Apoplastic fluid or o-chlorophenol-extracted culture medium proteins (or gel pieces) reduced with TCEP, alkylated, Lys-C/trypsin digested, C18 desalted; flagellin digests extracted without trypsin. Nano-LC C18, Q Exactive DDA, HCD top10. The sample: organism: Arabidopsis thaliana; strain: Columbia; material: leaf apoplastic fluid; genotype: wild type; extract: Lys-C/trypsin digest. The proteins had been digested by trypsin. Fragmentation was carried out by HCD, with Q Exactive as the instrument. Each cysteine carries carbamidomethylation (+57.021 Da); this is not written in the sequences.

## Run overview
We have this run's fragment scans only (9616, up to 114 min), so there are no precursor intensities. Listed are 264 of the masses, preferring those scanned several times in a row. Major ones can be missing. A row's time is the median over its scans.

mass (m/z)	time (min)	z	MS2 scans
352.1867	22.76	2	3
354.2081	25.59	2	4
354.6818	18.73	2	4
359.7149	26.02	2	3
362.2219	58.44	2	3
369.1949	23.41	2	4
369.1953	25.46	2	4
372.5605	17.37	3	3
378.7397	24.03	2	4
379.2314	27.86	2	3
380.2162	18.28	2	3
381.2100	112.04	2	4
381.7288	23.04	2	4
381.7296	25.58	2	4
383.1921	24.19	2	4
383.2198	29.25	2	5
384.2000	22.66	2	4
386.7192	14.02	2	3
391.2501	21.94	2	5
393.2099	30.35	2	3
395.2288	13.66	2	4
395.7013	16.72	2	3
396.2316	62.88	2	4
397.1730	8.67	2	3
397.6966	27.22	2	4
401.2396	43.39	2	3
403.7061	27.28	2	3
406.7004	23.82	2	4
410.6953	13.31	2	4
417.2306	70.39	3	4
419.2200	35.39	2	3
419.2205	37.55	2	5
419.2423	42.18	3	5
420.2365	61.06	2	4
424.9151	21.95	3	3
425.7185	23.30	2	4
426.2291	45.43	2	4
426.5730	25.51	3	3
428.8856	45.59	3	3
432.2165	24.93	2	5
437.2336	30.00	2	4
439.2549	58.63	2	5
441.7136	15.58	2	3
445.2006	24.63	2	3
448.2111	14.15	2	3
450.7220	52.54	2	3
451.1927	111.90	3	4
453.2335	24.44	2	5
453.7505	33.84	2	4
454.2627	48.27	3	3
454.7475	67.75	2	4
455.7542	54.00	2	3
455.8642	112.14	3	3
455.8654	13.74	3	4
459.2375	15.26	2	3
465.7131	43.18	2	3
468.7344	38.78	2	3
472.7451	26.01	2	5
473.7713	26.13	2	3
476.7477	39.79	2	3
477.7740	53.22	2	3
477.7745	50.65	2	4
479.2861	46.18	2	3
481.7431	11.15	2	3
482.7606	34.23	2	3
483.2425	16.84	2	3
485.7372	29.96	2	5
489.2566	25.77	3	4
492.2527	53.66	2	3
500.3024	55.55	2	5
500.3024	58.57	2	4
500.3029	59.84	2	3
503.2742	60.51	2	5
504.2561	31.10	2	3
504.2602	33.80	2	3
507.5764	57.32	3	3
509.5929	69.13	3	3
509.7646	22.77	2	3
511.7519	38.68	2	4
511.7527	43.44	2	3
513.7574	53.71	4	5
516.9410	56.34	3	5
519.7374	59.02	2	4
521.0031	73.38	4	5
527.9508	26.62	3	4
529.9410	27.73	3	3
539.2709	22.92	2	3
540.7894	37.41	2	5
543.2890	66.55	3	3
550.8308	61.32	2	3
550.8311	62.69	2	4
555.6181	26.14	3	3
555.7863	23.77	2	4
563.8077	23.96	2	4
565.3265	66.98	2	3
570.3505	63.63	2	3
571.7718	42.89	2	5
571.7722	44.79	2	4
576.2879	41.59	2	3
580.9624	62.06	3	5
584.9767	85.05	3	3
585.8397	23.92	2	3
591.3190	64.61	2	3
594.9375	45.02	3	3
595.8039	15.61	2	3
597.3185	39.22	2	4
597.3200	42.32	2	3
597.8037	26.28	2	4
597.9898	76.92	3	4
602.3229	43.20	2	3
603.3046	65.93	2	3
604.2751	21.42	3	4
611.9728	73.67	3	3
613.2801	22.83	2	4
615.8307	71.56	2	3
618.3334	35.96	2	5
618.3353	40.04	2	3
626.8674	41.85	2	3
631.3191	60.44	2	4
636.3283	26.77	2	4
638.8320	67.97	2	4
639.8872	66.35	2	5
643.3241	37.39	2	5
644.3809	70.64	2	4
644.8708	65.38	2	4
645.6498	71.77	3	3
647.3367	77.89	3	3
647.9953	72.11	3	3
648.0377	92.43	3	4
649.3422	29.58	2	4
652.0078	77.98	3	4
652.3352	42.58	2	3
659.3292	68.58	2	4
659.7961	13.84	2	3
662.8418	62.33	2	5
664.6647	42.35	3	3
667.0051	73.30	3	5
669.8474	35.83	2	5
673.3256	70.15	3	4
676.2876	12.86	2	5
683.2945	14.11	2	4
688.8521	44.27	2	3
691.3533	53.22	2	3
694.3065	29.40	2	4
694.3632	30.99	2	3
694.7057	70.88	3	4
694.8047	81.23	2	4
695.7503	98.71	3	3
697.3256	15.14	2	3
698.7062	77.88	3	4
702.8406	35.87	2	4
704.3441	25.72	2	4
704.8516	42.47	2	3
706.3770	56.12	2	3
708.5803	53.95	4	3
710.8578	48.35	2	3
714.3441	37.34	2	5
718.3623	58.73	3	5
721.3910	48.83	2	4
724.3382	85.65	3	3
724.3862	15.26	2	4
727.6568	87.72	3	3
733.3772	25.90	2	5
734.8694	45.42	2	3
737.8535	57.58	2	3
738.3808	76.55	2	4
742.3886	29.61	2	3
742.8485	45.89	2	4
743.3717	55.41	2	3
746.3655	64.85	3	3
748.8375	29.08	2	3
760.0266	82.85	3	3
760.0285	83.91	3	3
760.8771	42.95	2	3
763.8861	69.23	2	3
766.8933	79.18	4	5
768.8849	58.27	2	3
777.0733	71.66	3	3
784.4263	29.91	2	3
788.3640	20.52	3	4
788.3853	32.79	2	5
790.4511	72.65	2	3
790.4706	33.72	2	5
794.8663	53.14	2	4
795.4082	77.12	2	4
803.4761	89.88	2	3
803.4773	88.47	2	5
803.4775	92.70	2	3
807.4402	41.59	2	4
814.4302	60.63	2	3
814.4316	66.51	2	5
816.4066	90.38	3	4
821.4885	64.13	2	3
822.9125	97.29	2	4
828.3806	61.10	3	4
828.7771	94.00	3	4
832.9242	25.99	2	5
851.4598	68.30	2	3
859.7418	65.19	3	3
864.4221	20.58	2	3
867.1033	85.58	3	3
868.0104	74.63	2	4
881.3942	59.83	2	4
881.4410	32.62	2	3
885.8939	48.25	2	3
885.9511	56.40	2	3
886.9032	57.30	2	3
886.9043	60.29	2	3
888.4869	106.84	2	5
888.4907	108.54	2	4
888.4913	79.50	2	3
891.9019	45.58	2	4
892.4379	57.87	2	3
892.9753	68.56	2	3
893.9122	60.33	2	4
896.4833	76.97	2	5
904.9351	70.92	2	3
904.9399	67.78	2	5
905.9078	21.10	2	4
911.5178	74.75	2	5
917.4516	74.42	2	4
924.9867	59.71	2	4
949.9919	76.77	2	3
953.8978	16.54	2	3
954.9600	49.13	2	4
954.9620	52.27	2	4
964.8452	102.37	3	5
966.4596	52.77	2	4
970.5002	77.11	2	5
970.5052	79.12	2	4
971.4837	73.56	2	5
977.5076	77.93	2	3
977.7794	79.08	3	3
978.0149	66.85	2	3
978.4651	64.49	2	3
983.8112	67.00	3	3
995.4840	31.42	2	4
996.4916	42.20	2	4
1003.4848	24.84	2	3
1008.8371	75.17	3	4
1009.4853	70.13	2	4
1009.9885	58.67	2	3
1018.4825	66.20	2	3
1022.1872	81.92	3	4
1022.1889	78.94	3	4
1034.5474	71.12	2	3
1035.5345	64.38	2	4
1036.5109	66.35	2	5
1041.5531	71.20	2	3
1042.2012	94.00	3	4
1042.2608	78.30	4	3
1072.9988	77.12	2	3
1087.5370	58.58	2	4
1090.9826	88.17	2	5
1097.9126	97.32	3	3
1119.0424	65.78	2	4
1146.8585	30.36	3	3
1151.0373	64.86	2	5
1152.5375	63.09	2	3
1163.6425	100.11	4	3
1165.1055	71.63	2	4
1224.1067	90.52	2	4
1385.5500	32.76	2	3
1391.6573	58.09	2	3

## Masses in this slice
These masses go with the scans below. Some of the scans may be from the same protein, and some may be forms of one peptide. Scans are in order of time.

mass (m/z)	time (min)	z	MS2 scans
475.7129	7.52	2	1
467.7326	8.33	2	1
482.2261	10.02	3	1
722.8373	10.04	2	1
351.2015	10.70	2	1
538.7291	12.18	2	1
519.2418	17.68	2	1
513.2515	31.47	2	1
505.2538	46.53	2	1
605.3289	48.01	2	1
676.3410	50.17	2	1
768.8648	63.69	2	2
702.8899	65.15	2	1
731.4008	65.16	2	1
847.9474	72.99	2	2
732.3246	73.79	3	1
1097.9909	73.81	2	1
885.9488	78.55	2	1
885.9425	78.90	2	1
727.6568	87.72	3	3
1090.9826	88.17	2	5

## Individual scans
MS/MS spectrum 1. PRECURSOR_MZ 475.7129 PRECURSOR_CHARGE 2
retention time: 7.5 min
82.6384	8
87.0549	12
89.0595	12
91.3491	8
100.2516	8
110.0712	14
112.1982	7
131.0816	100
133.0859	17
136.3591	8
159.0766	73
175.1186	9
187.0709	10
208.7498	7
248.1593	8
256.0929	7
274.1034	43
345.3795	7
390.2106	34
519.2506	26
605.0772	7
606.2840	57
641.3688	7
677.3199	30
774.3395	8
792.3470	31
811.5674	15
What it could be:
1. SADASEGSAR	high, 99%
Peaks accounted for: y1 +R 175.1186, y4 +GSA 390.2106, y5 +E 519.2506, y6 +S 606.2840, y7 +A 677.3199, y8 +D 792.3470, b2 +SA 159.0766, b3 +D 274.1034, y8-18 774.3395, b3-18 256.0929, a2 131.0816, internal-AD 187.0709

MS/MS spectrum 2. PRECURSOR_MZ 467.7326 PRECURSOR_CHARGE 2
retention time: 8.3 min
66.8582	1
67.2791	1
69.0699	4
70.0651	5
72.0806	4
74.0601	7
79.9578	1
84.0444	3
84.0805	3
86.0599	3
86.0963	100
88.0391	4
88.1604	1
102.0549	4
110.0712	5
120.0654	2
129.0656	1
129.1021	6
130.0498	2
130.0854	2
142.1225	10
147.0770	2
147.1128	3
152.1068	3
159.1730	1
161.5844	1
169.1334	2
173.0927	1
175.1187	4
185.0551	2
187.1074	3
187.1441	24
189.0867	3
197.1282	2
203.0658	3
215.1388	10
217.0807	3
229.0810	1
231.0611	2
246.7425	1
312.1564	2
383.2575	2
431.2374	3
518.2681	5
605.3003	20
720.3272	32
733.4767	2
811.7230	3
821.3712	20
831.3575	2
What it could be:
1. ITDSSQQR	high, 99%
Peaks accounted for: y1 +R 175.1187, y3 +QQ 431.2374, y4 +S 518.2681, y5 +S 605.3003, y6 +D 720.3272, y7 +T 821.3712, b2 +IT 215.1388, b2-18 197.1282, b3-18 312.1564, a2 187.1441, internal-DS-18 185.0551, internal-TD-28 189.0867, internal-DS 203.0658, internal-TD 217.0807, Imm-T 74.0601, Imm-Q-17 84.0444, Imm-L/I 86.0963, Imm-D 88.0391

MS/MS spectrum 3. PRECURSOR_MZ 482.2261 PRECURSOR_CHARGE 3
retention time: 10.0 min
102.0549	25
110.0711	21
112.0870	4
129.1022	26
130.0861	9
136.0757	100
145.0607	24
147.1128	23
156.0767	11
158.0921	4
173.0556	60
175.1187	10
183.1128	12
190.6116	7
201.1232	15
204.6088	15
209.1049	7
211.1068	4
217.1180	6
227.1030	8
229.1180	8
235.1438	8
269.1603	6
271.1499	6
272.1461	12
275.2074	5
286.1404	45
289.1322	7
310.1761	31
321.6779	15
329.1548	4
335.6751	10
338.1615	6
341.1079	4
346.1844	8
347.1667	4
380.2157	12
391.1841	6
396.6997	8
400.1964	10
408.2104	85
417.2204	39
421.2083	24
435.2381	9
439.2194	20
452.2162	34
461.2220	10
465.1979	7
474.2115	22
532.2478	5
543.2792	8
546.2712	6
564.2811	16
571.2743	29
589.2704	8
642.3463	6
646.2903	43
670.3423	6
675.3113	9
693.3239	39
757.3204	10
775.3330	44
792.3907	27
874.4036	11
What it could be:
1. RNHYVEGGDAGNR	high, 99%
Peaks accounted for: y1 +R 175.1187, y3 +GN 346.1844, y4 +A 417.2204, y5 +D 532.2478, y6 +G 589.2704, y7 +G 646.2903, y8 +E 775.3330, y9 +V 874.4036, b2 +RN 271.1499, b3 +H 408.2104, b3^2 204.6088, b4 +Y 571.2743, b4^2 286.1404, b5 +V 670.3423, b5^2 335.6751, b6^2 +E 400.1964, y1-17 158.0921, y3-17 329.1548, y8-18 757.3204, b3-17 391.1841, a3 380.2157, a4 543.2792, a5 642.3463, internal-GD-28 145.0607, internal-GD 173.0556, internal-VE-28 201.1232, internal-VE-18 211.1068, internal-VE 229.1180, Imm-E 102.0549, Imm-H 110.0711, Imm-R-17 112.0870, Imm-Y 136.0757

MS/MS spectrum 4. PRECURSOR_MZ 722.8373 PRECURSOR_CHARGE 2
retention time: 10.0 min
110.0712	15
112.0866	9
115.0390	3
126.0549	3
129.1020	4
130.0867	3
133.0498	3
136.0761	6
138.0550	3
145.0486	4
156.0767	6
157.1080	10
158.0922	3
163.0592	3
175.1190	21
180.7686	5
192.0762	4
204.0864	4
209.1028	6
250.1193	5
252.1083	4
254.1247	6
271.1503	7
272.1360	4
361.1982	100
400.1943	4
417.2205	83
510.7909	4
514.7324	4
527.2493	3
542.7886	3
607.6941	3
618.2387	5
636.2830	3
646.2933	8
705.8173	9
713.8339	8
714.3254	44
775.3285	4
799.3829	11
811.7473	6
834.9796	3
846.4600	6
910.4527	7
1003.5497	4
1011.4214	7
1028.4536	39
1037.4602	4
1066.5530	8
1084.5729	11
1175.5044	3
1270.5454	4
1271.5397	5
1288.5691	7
Same neutral mass as scan 3, at another charge and at about the same time. The peaks in common include scan 3's b2, b6^2, y1, y4, y7 and y8.
What it could be:
1. RNHYVEGGDAGNR	high, 99%
Peaks accounted for: y1 +R 175.1190, y4 +AGN 417.2205, y7 +GGD 646.2933, y8 +E 775.3285, y10 +YV 1037.4602, y12 +NH 1288.5691, b2 +RN 271.1503, b6 799.3829, b6^2 400.1943, b9 +GGD 1028.4536, b9^2 514.7324, b12 +AGN 1270.5454, y1-18 157.1080, y1-17 158.0922, y2-17 272.1360, y12-17 1271.5397, y12-17^2 636.2830, b2-17 254.1247, b9-17 1011.4214, p-18^2 713.8339, p-17^2 714.3254, internal-NH 252.1083, Imm-H 110.0712, Imm-R-17 112.0866, Imm-Y 136.0761

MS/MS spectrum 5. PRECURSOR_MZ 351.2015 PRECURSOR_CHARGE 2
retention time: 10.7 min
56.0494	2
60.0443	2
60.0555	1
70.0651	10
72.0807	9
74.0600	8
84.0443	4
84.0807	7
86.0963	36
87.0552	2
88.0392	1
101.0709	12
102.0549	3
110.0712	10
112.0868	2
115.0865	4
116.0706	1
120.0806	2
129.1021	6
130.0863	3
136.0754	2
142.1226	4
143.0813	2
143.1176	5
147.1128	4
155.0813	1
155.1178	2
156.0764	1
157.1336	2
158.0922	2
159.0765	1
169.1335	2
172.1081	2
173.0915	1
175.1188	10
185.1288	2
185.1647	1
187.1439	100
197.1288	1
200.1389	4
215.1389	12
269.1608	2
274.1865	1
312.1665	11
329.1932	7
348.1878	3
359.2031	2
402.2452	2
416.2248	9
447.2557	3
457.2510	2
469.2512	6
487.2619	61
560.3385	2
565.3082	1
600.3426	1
What it could be:
1. TIASPGR	high, 99%
Peaks accounted for: y1 +R 175.1188, y3 +PG 329.1932, y4 +S 416.2248, y5 +A 487.2619, y6 +I 600.3426, b2 +TI 215.1389, y1-17 158.0922, y3-17 312.1665, y5-18 469.2512, b2-18 197.1288, a1 74.0600, a2 187.1439, internal-PG 155.0813, internal-IA-28 157.1336, internal-AS 159.0765, internal-IA 185.1288, Imm-S 60.0443, Imm-P 70.0651, Imm-L/I 86.0963, Imm-R-17 112.0868

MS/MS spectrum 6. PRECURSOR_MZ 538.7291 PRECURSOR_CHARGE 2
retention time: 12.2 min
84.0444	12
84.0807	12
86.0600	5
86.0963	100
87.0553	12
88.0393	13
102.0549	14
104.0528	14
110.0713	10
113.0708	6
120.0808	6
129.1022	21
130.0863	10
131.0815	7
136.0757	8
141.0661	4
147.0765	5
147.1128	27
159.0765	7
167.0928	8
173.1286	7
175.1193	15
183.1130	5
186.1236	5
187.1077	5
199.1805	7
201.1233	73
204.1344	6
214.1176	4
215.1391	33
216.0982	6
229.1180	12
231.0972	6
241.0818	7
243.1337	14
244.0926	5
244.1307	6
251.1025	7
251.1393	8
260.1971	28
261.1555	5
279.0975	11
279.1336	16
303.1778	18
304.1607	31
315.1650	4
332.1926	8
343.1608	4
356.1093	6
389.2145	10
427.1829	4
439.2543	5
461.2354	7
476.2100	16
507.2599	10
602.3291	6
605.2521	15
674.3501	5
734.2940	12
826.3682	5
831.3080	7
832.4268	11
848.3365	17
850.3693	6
What it could be: no peptide assigned

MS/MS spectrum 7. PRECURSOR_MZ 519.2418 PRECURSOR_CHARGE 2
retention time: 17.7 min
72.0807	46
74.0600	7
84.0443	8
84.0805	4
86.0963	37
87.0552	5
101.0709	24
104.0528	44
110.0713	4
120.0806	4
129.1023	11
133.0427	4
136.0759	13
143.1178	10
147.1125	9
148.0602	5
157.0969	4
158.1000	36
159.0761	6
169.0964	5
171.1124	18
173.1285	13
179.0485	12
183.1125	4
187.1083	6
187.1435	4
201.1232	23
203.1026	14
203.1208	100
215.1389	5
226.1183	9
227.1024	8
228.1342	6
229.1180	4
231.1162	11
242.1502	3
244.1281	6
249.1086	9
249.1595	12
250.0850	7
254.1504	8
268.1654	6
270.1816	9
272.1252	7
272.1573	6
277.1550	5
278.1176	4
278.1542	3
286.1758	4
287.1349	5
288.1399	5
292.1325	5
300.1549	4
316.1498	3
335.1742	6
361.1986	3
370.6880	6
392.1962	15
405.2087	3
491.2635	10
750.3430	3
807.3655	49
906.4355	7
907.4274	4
What it could be:
1. MVGGSDVGGMK	high, 99%
Peaks accounted for: y1 +K 147.1125, y2 +M 278.1542, y3 +G 335.1742, y4 +G 392.1962, y5 +V 491.2635, y8 +GSD 750.3430, y9 +G 807.3655, y10 +V 906.4355, b2 +MV 231.1162, b3 +G 288.1399, y1-18 129.1023, a2 203.1208, internal-VG 157.0969, internal-DVG 272.1252, Imm-V 72.0807, Imm-K-17 84.0805, Imm-M 104.0528

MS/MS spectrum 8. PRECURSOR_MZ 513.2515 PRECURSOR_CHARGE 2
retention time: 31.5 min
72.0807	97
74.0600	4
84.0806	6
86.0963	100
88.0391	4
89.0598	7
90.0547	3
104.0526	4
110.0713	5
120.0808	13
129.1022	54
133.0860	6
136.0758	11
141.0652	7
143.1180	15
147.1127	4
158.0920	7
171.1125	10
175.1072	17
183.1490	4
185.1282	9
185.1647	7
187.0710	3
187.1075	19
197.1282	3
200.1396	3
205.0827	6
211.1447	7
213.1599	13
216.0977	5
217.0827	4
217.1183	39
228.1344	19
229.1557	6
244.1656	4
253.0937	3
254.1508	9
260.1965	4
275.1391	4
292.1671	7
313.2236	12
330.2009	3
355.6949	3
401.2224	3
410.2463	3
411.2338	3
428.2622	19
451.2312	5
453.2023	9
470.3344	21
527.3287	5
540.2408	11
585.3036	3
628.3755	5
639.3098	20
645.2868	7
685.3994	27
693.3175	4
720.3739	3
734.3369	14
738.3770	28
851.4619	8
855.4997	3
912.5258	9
What it could be: unknown

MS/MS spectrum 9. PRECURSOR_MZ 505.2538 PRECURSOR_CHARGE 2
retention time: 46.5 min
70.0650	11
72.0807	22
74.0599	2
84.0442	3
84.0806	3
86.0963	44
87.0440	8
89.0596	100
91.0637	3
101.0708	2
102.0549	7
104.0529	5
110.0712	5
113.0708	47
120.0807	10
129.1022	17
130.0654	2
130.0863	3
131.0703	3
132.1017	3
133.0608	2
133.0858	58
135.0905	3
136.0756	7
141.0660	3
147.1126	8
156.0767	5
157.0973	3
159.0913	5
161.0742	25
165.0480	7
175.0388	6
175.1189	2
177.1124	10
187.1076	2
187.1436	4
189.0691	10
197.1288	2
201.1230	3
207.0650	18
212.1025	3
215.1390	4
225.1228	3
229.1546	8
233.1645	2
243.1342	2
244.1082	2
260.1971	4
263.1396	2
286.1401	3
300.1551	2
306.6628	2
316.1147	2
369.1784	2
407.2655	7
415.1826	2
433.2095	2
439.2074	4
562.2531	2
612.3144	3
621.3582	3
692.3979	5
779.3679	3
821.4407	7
What it could be:
1. GMEADVFIK	high, 99%
Peaks accounted for: y1 +K 147.1126, y2 +I 260.1971, y3 +F 407.2655, y5 +DV 621.3582, y6 +A 692.3979, y7 +E 821.4407, b2 +GM 189.0691, y1-18 129.1022, y1-17 130.0863, a2 161.0742, internal-ADV 286.1401, internal-EAD 316.1147, internal-EADV 415.1826, internal-ADVF 433.2095, Imm-V 72.0807, Imm-E-18 84.0442, Imm-K-17 84.0806, Imm-L/I 86.0963, Imm-E 102.0549, Imm-M 104.0529, Imm-F 120.0807

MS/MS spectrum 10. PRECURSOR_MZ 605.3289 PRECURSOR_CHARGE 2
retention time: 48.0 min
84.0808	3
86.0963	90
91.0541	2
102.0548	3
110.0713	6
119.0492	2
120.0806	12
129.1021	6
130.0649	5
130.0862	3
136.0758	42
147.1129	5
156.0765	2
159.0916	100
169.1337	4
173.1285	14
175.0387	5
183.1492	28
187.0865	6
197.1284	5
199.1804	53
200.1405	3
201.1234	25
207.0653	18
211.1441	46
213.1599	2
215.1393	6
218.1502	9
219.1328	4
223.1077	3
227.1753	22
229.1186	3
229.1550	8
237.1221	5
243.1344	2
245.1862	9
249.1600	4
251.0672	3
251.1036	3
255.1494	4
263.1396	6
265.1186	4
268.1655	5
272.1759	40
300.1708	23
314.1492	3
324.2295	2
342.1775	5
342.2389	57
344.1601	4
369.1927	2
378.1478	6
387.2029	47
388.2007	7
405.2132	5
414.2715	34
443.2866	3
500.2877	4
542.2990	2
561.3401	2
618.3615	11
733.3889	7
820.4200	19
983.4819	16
What it could be:
1. LLYSDGFPVAK	high, 99%
Peaks accounted for: y1 +K 147.1129, y2 +A 218.1502, y4 +PV 414.2715, y5 +F 561.3401, y6 +G 618.3615, y7 +D 733.3889, y8 +S 820.4200, y9 +Y 983.4819, b2 +LL 227.1753, y1-18 129.1021, y1-17 130.0862, y2-18 200.1405, y2-17 201.1234, a2 199.1804, internal-PVA 268.1655, Imm-K-17 84.0808, Imm-L/I 86.0963, Imm-F 120.0806, Imm-Y 136.0758

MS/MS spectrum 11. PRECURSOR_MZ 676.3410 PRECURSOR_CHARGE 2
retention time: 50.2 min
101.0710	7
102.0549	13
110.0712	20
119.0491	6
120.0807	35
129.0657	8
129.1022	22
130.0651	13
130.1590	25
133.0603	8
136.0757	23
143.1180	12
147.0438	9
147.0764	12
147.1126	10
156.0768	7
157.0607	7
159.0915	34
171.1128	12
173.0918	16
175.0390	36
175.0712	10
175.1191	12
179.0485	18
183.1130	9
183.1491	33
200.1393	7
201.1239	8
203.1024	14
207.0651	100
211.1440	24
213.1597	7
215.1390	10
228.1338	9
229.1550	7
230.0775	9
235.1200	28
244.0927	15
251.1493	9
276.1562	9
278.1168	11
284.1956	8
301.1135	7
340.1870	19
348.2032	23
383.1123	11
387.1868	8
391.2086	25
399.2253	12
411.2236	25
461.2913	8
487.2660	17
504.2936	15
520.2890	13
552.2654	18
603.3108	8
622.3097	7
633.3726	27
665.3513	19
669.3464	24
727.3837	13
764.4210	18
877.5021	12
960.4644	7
What it could be:
1. SSGNELVIFEEK	high, 99%
Peaks accounted for: y1 +K 147.1126, y2 +E 276.1562, y4 +FE 552.2654, y5 +I 665.3513, y6 +V 764.4210, y7 +L 877.5021, b2 +SS 175.0712, y1-18 129.1022, y3-18 387.1868, b2-18 157.0607, a2 147.0764, Imm-E 102.0549, Imm-F 120.0807

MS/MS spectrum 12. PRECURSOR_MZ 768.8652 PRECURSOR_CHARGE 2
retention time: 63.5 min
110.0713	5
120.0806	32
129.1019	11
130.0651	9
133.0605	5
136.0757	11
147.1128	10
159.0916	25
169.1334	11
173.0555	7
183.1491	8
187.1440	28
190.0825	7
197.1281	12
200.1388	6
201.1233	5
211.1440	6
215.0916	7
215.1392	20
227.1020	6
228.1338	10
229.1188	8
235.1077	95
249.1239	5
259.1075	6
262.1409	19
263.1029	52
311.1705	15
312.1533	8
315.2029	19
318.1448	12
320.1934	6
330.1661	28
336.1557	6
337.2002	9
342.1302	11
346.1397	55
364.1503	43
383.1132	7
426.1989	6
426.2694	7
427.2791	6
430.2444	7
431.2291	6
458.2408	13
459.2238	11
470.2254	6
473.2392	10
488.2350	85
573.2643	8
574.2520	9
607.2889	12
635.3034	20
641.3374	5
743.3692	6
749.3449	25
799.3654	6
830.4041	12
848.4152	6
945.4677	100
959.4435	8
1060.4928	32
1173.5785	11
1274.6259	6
What it could be:
1. DFTLDPVNFPEDK	high, 99%
Peaks accounted for: y1 +K 147.1128, y2 +D 262.1409, y4 +PE 488.2350, y5 +F 635.3034, y6 +N 749.3449, y7 +V 848.4152, y8 +P 945.4677, y8^2 473.2392, y9 +D 1060.4928, y10 +L 1173.5785, y11 +T 1274.6259, b2 +DF 263.1029, b3 +T 364.1503, y1-18 129.1019, y4-18 470.2254, y7-18 830.4041, b3-18 346.1397, b4-18 459.2238, b5-18 574.2520, a2 235.1077, a3 336.1557, internal-PV-28 169.1334, internal-TL-28 187.1440, internal-PV 197.1281, internal-LD-28 201.1233, internal-TL 215.1392, internal-PE 227.1020, internal-LD 229.1188, internal-FT 249.1239, internal-PVN 311.1705, internal-DPV 312.1533, internal-TLD 330.1661, internal-PED 342.1302, internal-DPVN 426.1989, internal-PVNF 458.2408, Imm-F 120.0806

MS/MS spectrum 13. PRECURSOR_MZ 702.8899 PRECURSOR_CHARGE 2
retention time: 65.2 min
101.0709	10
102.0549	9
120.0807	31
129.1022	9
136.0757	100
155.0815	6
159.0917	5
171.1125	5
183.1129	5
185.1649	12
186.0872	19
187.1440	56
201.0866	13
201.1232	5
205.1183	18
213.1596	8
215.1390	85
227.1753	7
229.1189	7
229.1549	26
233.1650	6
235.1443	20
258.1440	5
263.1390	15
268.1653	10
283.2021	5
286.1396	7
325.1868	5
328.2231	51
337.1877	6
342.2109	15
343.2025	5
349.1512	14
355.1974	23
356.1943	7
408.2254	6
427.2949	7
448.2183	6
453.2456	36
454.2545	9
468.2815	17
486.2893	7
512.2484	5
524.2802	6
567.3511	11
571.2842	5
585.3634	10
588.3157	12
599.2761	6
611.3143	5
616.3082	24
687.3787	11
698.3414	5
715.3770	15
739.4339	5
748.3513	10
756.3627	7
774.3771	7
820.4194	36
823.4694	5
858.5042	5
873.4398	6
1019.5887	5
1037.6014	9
What it could be:
1. TLLVSAPGLGQYVS	high, 99%
Peaks accounted for: y2 +VS 205.1183, y8 820.4194, b2 +TL 215.1390, b3 +L 328.2231, b4 +V 427.2949, b6 +SA 585.3634, b8 +PG 739.4339, b11 +LGQ 1037.6014, y9-18 873.4398, b6-18 567.3511, b11-18 1019.5887, a2 187.1440, internal-PG 155.0815, internal-GL 171.1125, internal-LV-28 185.1649, internal-GQ 186.0872, internal-LV 213.1596, internal-LL 227.1753, internal-YV-28 235.1443, internal-VSA 258.1440, internal-YV 263.1390, internal-PGL 268.1653, internal-PGLG 325.1868, internal-GQY 349.1512, internal-VSAP 355.1974, internal-GLGQ 356.1943, internal-GQYV 448.2183, internal-PGLGQ 453.2456, internal-PGLGQY 616.3082, Imm-Q 101.0709, Imm-Y 136.0757

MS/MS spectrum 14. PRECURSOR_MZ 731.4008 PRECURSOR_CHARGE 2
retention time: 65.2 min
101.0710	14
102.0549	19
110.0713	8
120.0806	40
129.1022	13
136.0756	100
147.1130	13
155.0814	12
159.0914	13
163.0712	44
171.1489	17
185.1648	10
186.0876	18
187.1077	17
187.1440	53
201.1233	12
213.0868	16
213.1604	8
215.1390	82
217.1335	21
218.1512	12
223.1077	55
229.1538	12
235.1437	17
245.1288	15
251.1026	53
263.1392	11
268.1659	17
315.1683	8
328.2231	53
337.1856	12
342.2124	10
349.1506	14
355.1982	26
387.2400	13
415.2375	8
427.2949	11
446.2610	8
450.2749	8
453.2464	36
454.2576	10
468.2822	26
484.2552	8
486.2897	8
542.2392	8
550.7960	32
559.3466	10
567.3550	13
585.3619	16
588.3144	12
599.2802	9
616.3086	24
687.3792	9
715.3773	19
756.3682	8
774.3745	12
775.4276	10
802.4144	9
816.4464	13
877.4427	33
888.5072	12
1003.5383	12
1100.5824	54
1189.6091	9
Compared with scan 13, this peptide measures about 57.02 Da heavier. The peaks in common include scan 13's b2, b3, b4 and b6. Shifted by that mass: that scan's y8 to 877.4427 (y9 here).
What it could be:
1. TLLVSAPGLGQYVSG	medium, 75%
2. other	very low, 25%
Peaks accounted for: y2 +SG 163.0712, y9 877.4427, b2 +TL 215.1390, b3 +L 328.2231, b4 +V 427.2949, b6 +SA 585.3619, b6-18 567.3550, a2 187.1440, internal-PGL 268.1659, internal-GQY 349.1506, internal-VSAP 355.1982, internal-PGLGQ 453.2464, internal-PGLGQY 616.3086, Imm-Q 101.0710, Imm-Y 136.0756

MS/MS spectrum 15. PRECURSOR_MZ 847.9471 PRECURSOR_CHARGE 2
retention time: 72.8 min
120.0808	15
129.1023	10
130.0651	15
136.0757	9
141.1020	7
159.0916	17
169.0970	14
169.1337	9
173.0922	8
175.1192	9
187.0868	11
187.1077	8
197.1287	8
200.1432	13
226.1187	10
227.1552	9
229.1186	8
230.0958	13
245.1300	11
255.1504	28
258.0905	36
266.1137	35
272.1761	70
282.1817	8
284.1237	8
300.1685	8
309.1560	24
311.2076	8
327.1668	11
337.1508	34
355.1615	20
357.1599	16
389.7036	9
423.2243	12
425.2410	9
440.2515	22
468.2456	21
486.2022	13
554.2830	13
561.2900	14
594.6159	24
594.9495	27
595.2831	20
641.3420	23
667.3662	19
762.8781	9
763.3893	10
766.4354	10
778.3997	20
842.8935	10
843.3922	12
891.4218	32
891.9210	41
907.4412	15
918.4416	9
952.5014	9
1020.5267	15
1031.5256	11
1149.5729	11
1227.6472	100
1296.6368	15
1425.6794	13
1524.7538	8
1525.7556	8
What it could be:
1. EGPALPVLDEIVADEK	fairly high, 90%
Peaks accounted for: y5 561.2900, y8 +DEI 918.4416, y9 +L 1031.5256, y11 +PV 1227.6472, b3 +EGP 284.1237, b4 +A 355.1615, b5 +L 468.2456, y1-18 129.1023, b3-18 266.1137, b4-18 337.1508, a4 327.1668, a5 440.2515, internal-GPA 226.1187, internal-PAL 282.1817, internal-PVLD 425.2410, internal-PVLDE 554.2830, internal-PVLDEI 667.3662

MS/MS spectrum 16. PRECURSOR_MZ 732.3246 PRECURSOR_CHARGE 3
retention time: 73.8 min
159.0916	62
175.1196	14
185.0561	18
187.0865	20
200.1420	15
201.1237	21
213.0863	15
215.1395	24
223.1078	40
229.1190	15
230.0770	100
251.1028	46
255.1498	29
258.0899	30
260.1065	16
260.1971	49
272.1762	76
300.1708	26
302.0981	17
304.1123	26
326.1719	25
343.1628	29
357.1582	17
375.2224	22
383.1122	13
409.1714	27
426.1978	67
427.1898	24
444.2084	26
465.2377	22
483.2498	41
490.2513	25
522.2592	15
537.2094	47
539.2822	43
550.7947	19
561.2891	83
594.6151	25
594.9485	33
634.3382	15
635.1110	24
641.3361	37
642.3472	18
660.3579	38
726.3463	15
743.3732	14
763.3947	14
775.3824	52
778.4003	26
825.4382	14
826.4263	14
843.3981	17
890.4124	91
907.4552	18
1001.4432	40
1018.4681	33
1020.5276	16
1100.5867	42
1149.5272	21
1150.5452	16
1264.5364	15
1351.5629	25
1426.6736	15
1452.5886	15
What it could be:
1. DNLTLWTSDMQDDVADDIK	fairly high, 90%
Peaks accounted for: y2 +IK 260.1971, y3 +D 375.2224, y4 +D 490.2513, y5 +A 561.2891, y6 +V 660.3579, y7 +D 775.3824, y8 +D 890.4124, y9 +Q 1018.4681, y11 +DM 1264.5364, y12 +S 1351.5629, b2 +DN 230.0770, b3 +L 343.1628, b4 +T 444.2084, b6 +LW 743.3732, y6-18 642.3472, y9-17 1001.4432, b4-18 426.1978, b5-18 539.2822, b6-17 726.3463, internal-DI-28 201.1237, internal-LT 215.1395, internal-DI 229.1190, internal-MQ 260.1065, internal-LW-28 272.1762, internal-LW 300.1708, internal-ADD 302.0981, internal-TSD 304.1123, Imm-W 159.0916

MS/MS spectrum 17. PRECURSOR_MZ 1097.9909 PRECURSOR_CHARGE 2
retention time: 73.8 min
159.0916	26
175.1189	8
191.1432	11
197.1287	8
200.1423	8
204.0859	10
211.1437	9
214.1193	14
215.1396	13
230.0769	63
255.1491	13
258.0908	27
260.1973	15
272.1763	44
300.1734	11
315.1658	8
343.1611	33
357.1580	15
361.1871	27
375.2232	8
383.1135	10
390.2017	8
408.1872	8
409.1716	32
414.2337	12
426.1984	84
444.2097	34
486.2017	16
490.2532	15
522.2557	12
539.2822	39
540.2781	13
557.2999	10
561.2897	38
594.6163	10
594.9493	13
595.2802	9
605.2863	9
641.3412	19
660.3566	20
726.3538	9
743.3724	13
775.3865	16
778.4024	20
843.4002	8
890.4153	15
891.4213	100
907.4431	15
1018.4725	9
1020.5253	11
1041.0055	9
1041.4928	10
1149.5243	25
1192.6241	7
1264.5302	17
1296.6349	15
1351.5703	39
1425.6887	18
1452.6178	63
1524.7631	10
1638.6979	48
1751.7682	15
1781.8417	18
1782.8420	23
The same neutral mass as scan 16, in a different charge state and at about the same time. Shared peaks include that scan's y4, y5, y6, y7, y8, y9, y11 and y12.
What it could be:
1. DNLTLWTSDMQDDVADDIK	high, 99%
Peaks accounted for: y2 +IK 260.1973, y3 +D 375.2232, y4 +D 490.2532, y5 +A 561.2897, y6 +V 660.3566, y7 +D 775.3865, y8 +D 890.4153, y9 +Q 1018.4725, y10 +M 1149.5243, y11 +D 1264.5302, y12 +S 1351.5703, y13 +T 1452.6178, y14 +W 1638.6979, y15 +L 1751.7682, b2 +DN 230.0769, b3 +L 343.1611, b4 +T 444.2097, b5 +L 557.2999, b6 +W 743.3724, b4-18 426.1984, b5-18 539.2822, b6-17 726.3538, a3 315.1658, internal-LT-18 197.1287, internal-LT 215.1396, internal-LW-28 272.1763, internal-LW 300.1734, Imm-W 159.0916

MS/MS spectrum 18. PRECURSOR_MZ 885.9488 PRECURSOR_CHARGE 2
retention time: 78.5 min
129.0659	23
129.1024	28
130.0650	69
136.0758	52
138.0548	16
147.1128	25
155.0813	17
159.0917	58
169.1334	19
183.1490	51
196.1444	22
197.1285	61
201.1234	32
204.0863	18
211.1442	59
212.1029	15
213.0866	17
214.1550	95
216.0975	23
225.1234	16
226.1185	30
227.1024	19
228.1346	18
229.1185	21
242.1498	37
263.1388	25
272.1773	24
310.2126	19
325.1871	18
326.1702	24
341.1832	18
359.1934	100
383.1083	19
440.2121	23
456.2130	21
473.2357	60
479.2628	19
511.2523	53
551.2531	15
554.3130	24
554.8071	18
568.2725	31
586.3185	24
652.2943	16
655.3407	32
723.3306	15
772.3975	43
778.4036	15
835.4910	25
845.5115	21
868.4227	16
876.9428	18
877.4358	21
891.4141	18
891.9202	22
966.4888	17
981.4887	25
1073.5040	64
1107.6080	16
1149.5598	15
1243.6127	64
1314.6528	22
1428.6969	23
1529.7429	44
What it could be:
1. QITNAGLWDWLNPDK	high, 99%
Peaks accounted for: y1 +K 147.1128, y3 +PD 359.1934, y4 +N 473.2357, y5 +L 586.3185, y6 +W 772.3975, y8 +WD 1073.5040, y10 +GL 1243.6127, y11 +A 1314.6528, y12 +N 1428.6969, y13 +T 1529.7429, b2 +QI 242.1498, y1-18 129.1024, y3-18 341.1832, y4-17 456.2130, b2-17 225.1234, b3-18 325.1871, b3-17 326.1702, b4-17 440.2121, b5-17 511.2523, b6-17 568.2725, b9-18 981.4887, a2 214.1550, p-18^2 876.9428, p-17^2 877.4358, internal-AG 129.0659, internal-NP 212.1029, internal-PD 213.0866, internal-TN 216.0975, internal-LN 228.1346, Imm-W 159.0917

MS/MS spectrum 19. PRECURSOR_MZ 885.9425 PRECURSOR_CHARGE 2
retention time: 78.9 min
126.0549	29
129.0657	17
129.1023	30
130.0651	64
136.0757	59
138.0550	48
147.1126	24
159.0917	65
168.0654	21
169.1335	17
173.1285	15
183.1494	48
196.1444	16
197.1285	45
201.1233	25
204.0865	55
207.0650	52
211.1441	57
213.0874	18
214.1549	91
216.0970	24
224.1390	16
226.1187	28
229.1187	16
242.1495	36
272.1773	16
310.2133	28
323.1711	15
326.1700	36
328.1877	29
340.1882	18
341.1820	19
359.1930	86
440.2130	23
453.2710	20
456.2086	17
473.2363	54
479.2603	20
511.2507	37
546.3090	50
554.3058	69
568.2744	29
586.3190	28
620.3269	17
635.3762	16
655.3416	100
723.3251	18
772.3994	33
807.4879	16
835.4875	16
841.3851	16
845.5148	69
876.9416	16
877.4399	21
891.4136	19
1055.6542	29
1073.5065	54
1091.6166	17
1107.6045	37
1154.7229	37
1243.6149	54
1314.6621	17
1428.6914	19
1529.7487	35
The same precursor as scan 18 and at about the same time. The peaks in common include that scan's y4, y5, y6, y8, y10, y11, y12 and y13.
What it could be:
1. QITNAGLWDWLNPDK	high, 99%
Peaks accounted for: y1 +K 147.1126, y3 +PD 359.1930, y4 +N 473.2363, y5 +L 586.3190, y6 +W 772.3994, y8 +WD 1073.5065, y10 +GL 1243.6149, y11 +A 1314.6621, y12 +N 1428.6914, y13 +T 1529.7487, b2 +QI 242.1495, y1-18 129.1023, y3-18 341.1820, y4-17 456.2086, b2-18 224.1390, b3-17 326.1700, b4-17 440.2130, b5-17 511.2507, b6-17 568.2744, a2 214.1549, p-18^2 876.9416, p-17^2 877.4399, Imm-W 159.0917

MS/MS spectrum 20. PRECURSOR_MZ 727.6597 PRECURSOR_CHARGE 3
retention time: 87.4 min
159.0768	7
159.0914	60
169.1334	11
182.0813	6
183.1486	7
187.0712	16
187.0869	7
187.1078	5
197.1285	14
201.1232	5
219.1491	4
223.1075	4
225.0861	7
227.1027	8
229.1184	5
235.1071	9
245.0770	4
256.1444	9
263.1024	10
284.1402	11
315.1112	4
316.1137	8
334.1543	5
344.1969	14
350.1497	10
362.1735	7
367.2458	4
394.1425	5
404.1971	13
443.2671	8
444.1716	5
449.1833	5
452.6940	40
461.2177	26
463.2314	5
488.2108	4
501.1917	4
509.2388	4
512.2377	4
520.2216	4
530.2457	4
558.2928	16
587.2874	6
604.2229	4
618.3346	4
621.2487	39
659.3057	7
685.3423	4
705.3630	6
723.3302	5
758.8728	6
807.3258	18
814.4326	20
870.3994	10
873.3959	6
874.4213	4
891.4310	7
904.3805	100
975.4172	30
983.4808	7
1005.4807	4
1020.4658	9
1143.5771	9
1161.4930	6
What it could be:
1. ADEPVFVDFWAPWCGPCK	high, 99%
Peaks accounted for: y3 +PCK 404.1971, y4 +G 461.2177, y5 +C 621.2487, y6 +W 807.3258, y7 +P 904.3805, y7^2 452.6940, y8 +A 975.4172, y8^2 488.2108, y9 +W 1161.4930, b2 +AD 187.0712, b3 +E 316.1137, b5 +PV 512.2377, b6 +F 659.3057, b8 +VD 873.3959, b9 +F 1020.4658, y5-17 604.2229, a2 159.0768, internal-PV-28 169.1334, internal-PV 197.1285, internal-EP 227.1027, internal-DF-28 235.1071, internal-DE 245.0770, internal-PW-28 256.1444, internal-DF 263.1024, internal-PW 284.1402, internal-CGP 315.1112, internal-FW 334.1543, internal-PVF 344.1969, internal-FVD 362.1735, internal-PVFV 443.2671, internal-PWC 444.1716, internal-DFW 449.1833, internal-PWCG 501.1917, internal-FVDF 509.2388, internal-DFWA 520.2216, internal-PVFVD 558.2928, internal-PVFVDF 705.3630, Imm-W 159.0914

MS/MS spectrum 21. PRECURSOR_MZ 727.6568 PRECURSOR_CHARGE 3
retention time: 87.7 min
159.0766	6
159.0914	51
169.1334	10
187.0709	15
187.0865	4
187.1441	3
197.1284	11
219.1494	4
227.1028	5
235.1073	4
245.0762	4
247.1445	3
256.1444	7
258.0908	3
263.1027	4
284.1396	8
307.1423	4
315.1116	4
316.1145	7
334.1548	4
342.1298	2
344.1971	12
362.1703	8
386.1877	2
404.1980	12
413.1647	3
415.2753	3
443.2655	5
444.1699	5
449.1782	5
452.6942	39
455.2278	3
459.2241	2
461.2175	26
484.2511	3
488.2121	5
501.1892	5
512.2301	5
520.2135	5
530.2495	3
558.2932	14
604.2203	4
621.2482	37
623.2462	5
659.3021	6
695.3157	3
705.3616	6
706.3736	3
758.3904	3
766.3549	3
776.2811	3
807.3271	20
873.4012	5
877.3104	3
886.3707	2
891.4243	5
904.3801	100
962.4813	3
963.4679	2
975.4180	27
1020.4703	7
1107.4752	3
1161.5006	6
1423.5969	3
The same precursor as scan 20 and at about the same time. The peaks in common include that scan's y4, y5, y6, y7, y7^2, y8, y8^2 and y9.
What it could be:
1. ADEPVFVDFWAPWCGPCK	high, 99%
Peaks accounted for: y2 +CK 307.1423, y3 +P 404.1980, y4 +G 461.2175, y5 +C 621.2482, y6 +W 807.3271, y7 +P 904.3801, y7^2 452.6942, y8 +A 975.4180, y8^2 488.2121, y9 +W 1161.5006, y11 +DF 1423.5969, b2 +AD 187.0709, b3 +E 316.1145, b4 +P 413.1647, b5 +V 512.2301, b6 +F 659.3021, b8 +VD 873.4012, b9 +F 1020.4703, y3-18 386.1877, y5-17 604.2203, a2 159.0766, internal-PV-28 169.1334, internal-PV 197.1284, internal-VF-28 219.1494, internal-EP 227.1028, internal-DF-28 235.1073, internal-DE 245.0762, internal-VF 247.1445, internal-PW-28 256.1444, internal-PC 258.0908, internal-DF 263.1027, internal-PW 284.1396, internal-CGP 315.1116, internal-FW 334.1548, internal-DEP 342.1298, internal-PVF 344.1971, internal-FVD 362.1703, internal-PVFV 443.2655, internal-PWC 444.1699, internal-DFW 449.1782, internal-PWCG 501.1892, internal-PVFVD 558.2932, internal-PVFVDF 705.3616, Imm-W 159.0914

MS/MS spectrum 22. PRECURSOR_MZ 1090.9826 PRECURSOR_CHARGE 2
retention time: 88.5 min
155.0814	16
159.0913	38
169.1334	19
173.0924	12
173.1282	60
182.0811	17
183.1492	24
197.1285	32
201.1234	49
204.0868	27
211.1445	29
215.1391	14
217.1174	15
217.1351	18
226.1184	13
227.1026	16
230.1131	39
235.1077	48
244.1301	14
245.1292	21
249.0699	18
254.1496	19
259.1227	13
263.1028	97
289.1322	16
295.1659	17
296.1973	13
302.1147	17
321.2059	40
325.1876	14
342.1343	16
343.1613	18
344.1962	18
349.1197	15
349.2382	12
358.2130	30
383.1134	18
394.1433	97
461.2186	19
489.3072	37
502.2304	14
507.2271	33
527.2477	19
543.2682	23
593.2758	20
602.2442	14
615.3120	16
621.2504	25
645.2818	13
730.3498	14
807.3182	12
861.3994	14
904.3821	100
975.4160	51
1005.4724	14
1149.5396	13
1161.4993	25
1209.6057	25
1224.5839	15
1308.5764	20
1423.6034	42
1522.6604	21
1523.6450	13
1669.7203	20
Same neutral mass as scan 21, in a different charge state. Shared peaks include scan 21's y4, y5, y6, y7, y8, y9 and y11.
What it could be:
1. ADEPVFVDFWAPWCGPCK	high, 99%
Peaks accounted for: y4 461.2186, y5 +C 621.2504, y6 +W 807.3182, y7 +P 904.3821, y8 +A 975.4160, y9 +W 1161.4993, y10 +F 1308.5764, y11 +D 1423.6034, y12 +V 1522.6604, y13 +F 1669.7203, y2-18 289.1322, internal-PVF 344.1962, Imm-W 159.0913

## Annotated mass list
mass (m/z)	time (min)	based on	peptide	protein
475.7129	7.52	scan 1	SADASEGSAR	CRSP
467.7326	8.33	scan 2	ITDSSQQR	Maltase (A0A7G2FDZ4)
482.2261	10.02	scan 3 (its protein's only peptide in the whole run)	RNHYVEGGDAGNR	RPL7B (or a close relative) (rests on one peptide)
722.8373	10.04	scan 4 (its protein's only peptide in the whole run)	RNHYVEGGDAGNR	RPL7B (or a close relative) (rests on one peptide)
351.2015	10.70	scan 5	TIASPGR	FBA2
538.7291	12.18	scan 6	no label	-
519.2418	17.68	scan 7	MVGGSDVGGMK	CAD9
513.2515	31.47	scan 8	no label	-
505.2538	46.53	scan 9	GMEADVFIK	Maltase (A0A7G2FDZ4)
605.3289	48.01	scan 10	LLYSDGFPVAK	DAP
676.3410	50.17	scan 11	SSGNELVIFEEK	BGAL10
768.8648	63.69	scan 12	DFTLDPVNFPEDK	Maltase (A0A7G2FDZ4)
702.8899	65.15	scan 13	TLLVSAPGLGQYVS	FBA2
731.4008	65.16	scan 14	TLLVSAPGLGQYVSG (uncertain)	FBA2, if the peptide is right
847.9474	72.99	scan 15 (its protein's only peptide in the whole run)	EGPALPVLDEIVADEK	CCOAOMT1 (rests on one peptide)
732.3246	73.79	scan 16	DNLTLWTSDMQDDVADDIK	GRF1
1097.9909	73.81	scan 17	DNLTLWTSDMQDDVADDIK	GRF1
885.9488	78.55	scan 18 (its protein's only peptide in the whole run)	QITNAGLWDWLNPDK	hypothetical protein (A0A7G2F0J1) (rests on one peptide)
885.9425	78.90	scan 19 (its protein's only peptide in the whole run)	QITNAGLWDWLNPDK	hypothetical protein (A0A7G2F0J1) (rests on one peptide)
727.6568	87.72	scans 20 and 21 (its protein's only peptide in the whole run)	ADEPVFVDFWAPWCGPCK	At1g03680 (rests on one peptide)
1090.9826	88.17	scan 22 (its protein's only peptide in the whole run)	ADEPVFVDFWAPWCGPCK	At1g03680 (rests on one peptide)

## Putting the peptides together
- Scans 2, 9 and 12: 3 peptides of Maltase (AT9943_LOCUS18913, A0A7G2FDZ4, Arabidopsis thaliana). These scans cover residues 511-518, 778-790 and 825-833 of its 1324 residues.
- Scans 5 and 13: 2 peptides of Fructose-bisphosphate aldolase 2, chloroplastic (FBA2, Q944G9, Arabidopsis thaliana). These scans cover residues 61-67 and 100-113 of its 398 residues. Scan 14 may belong here too.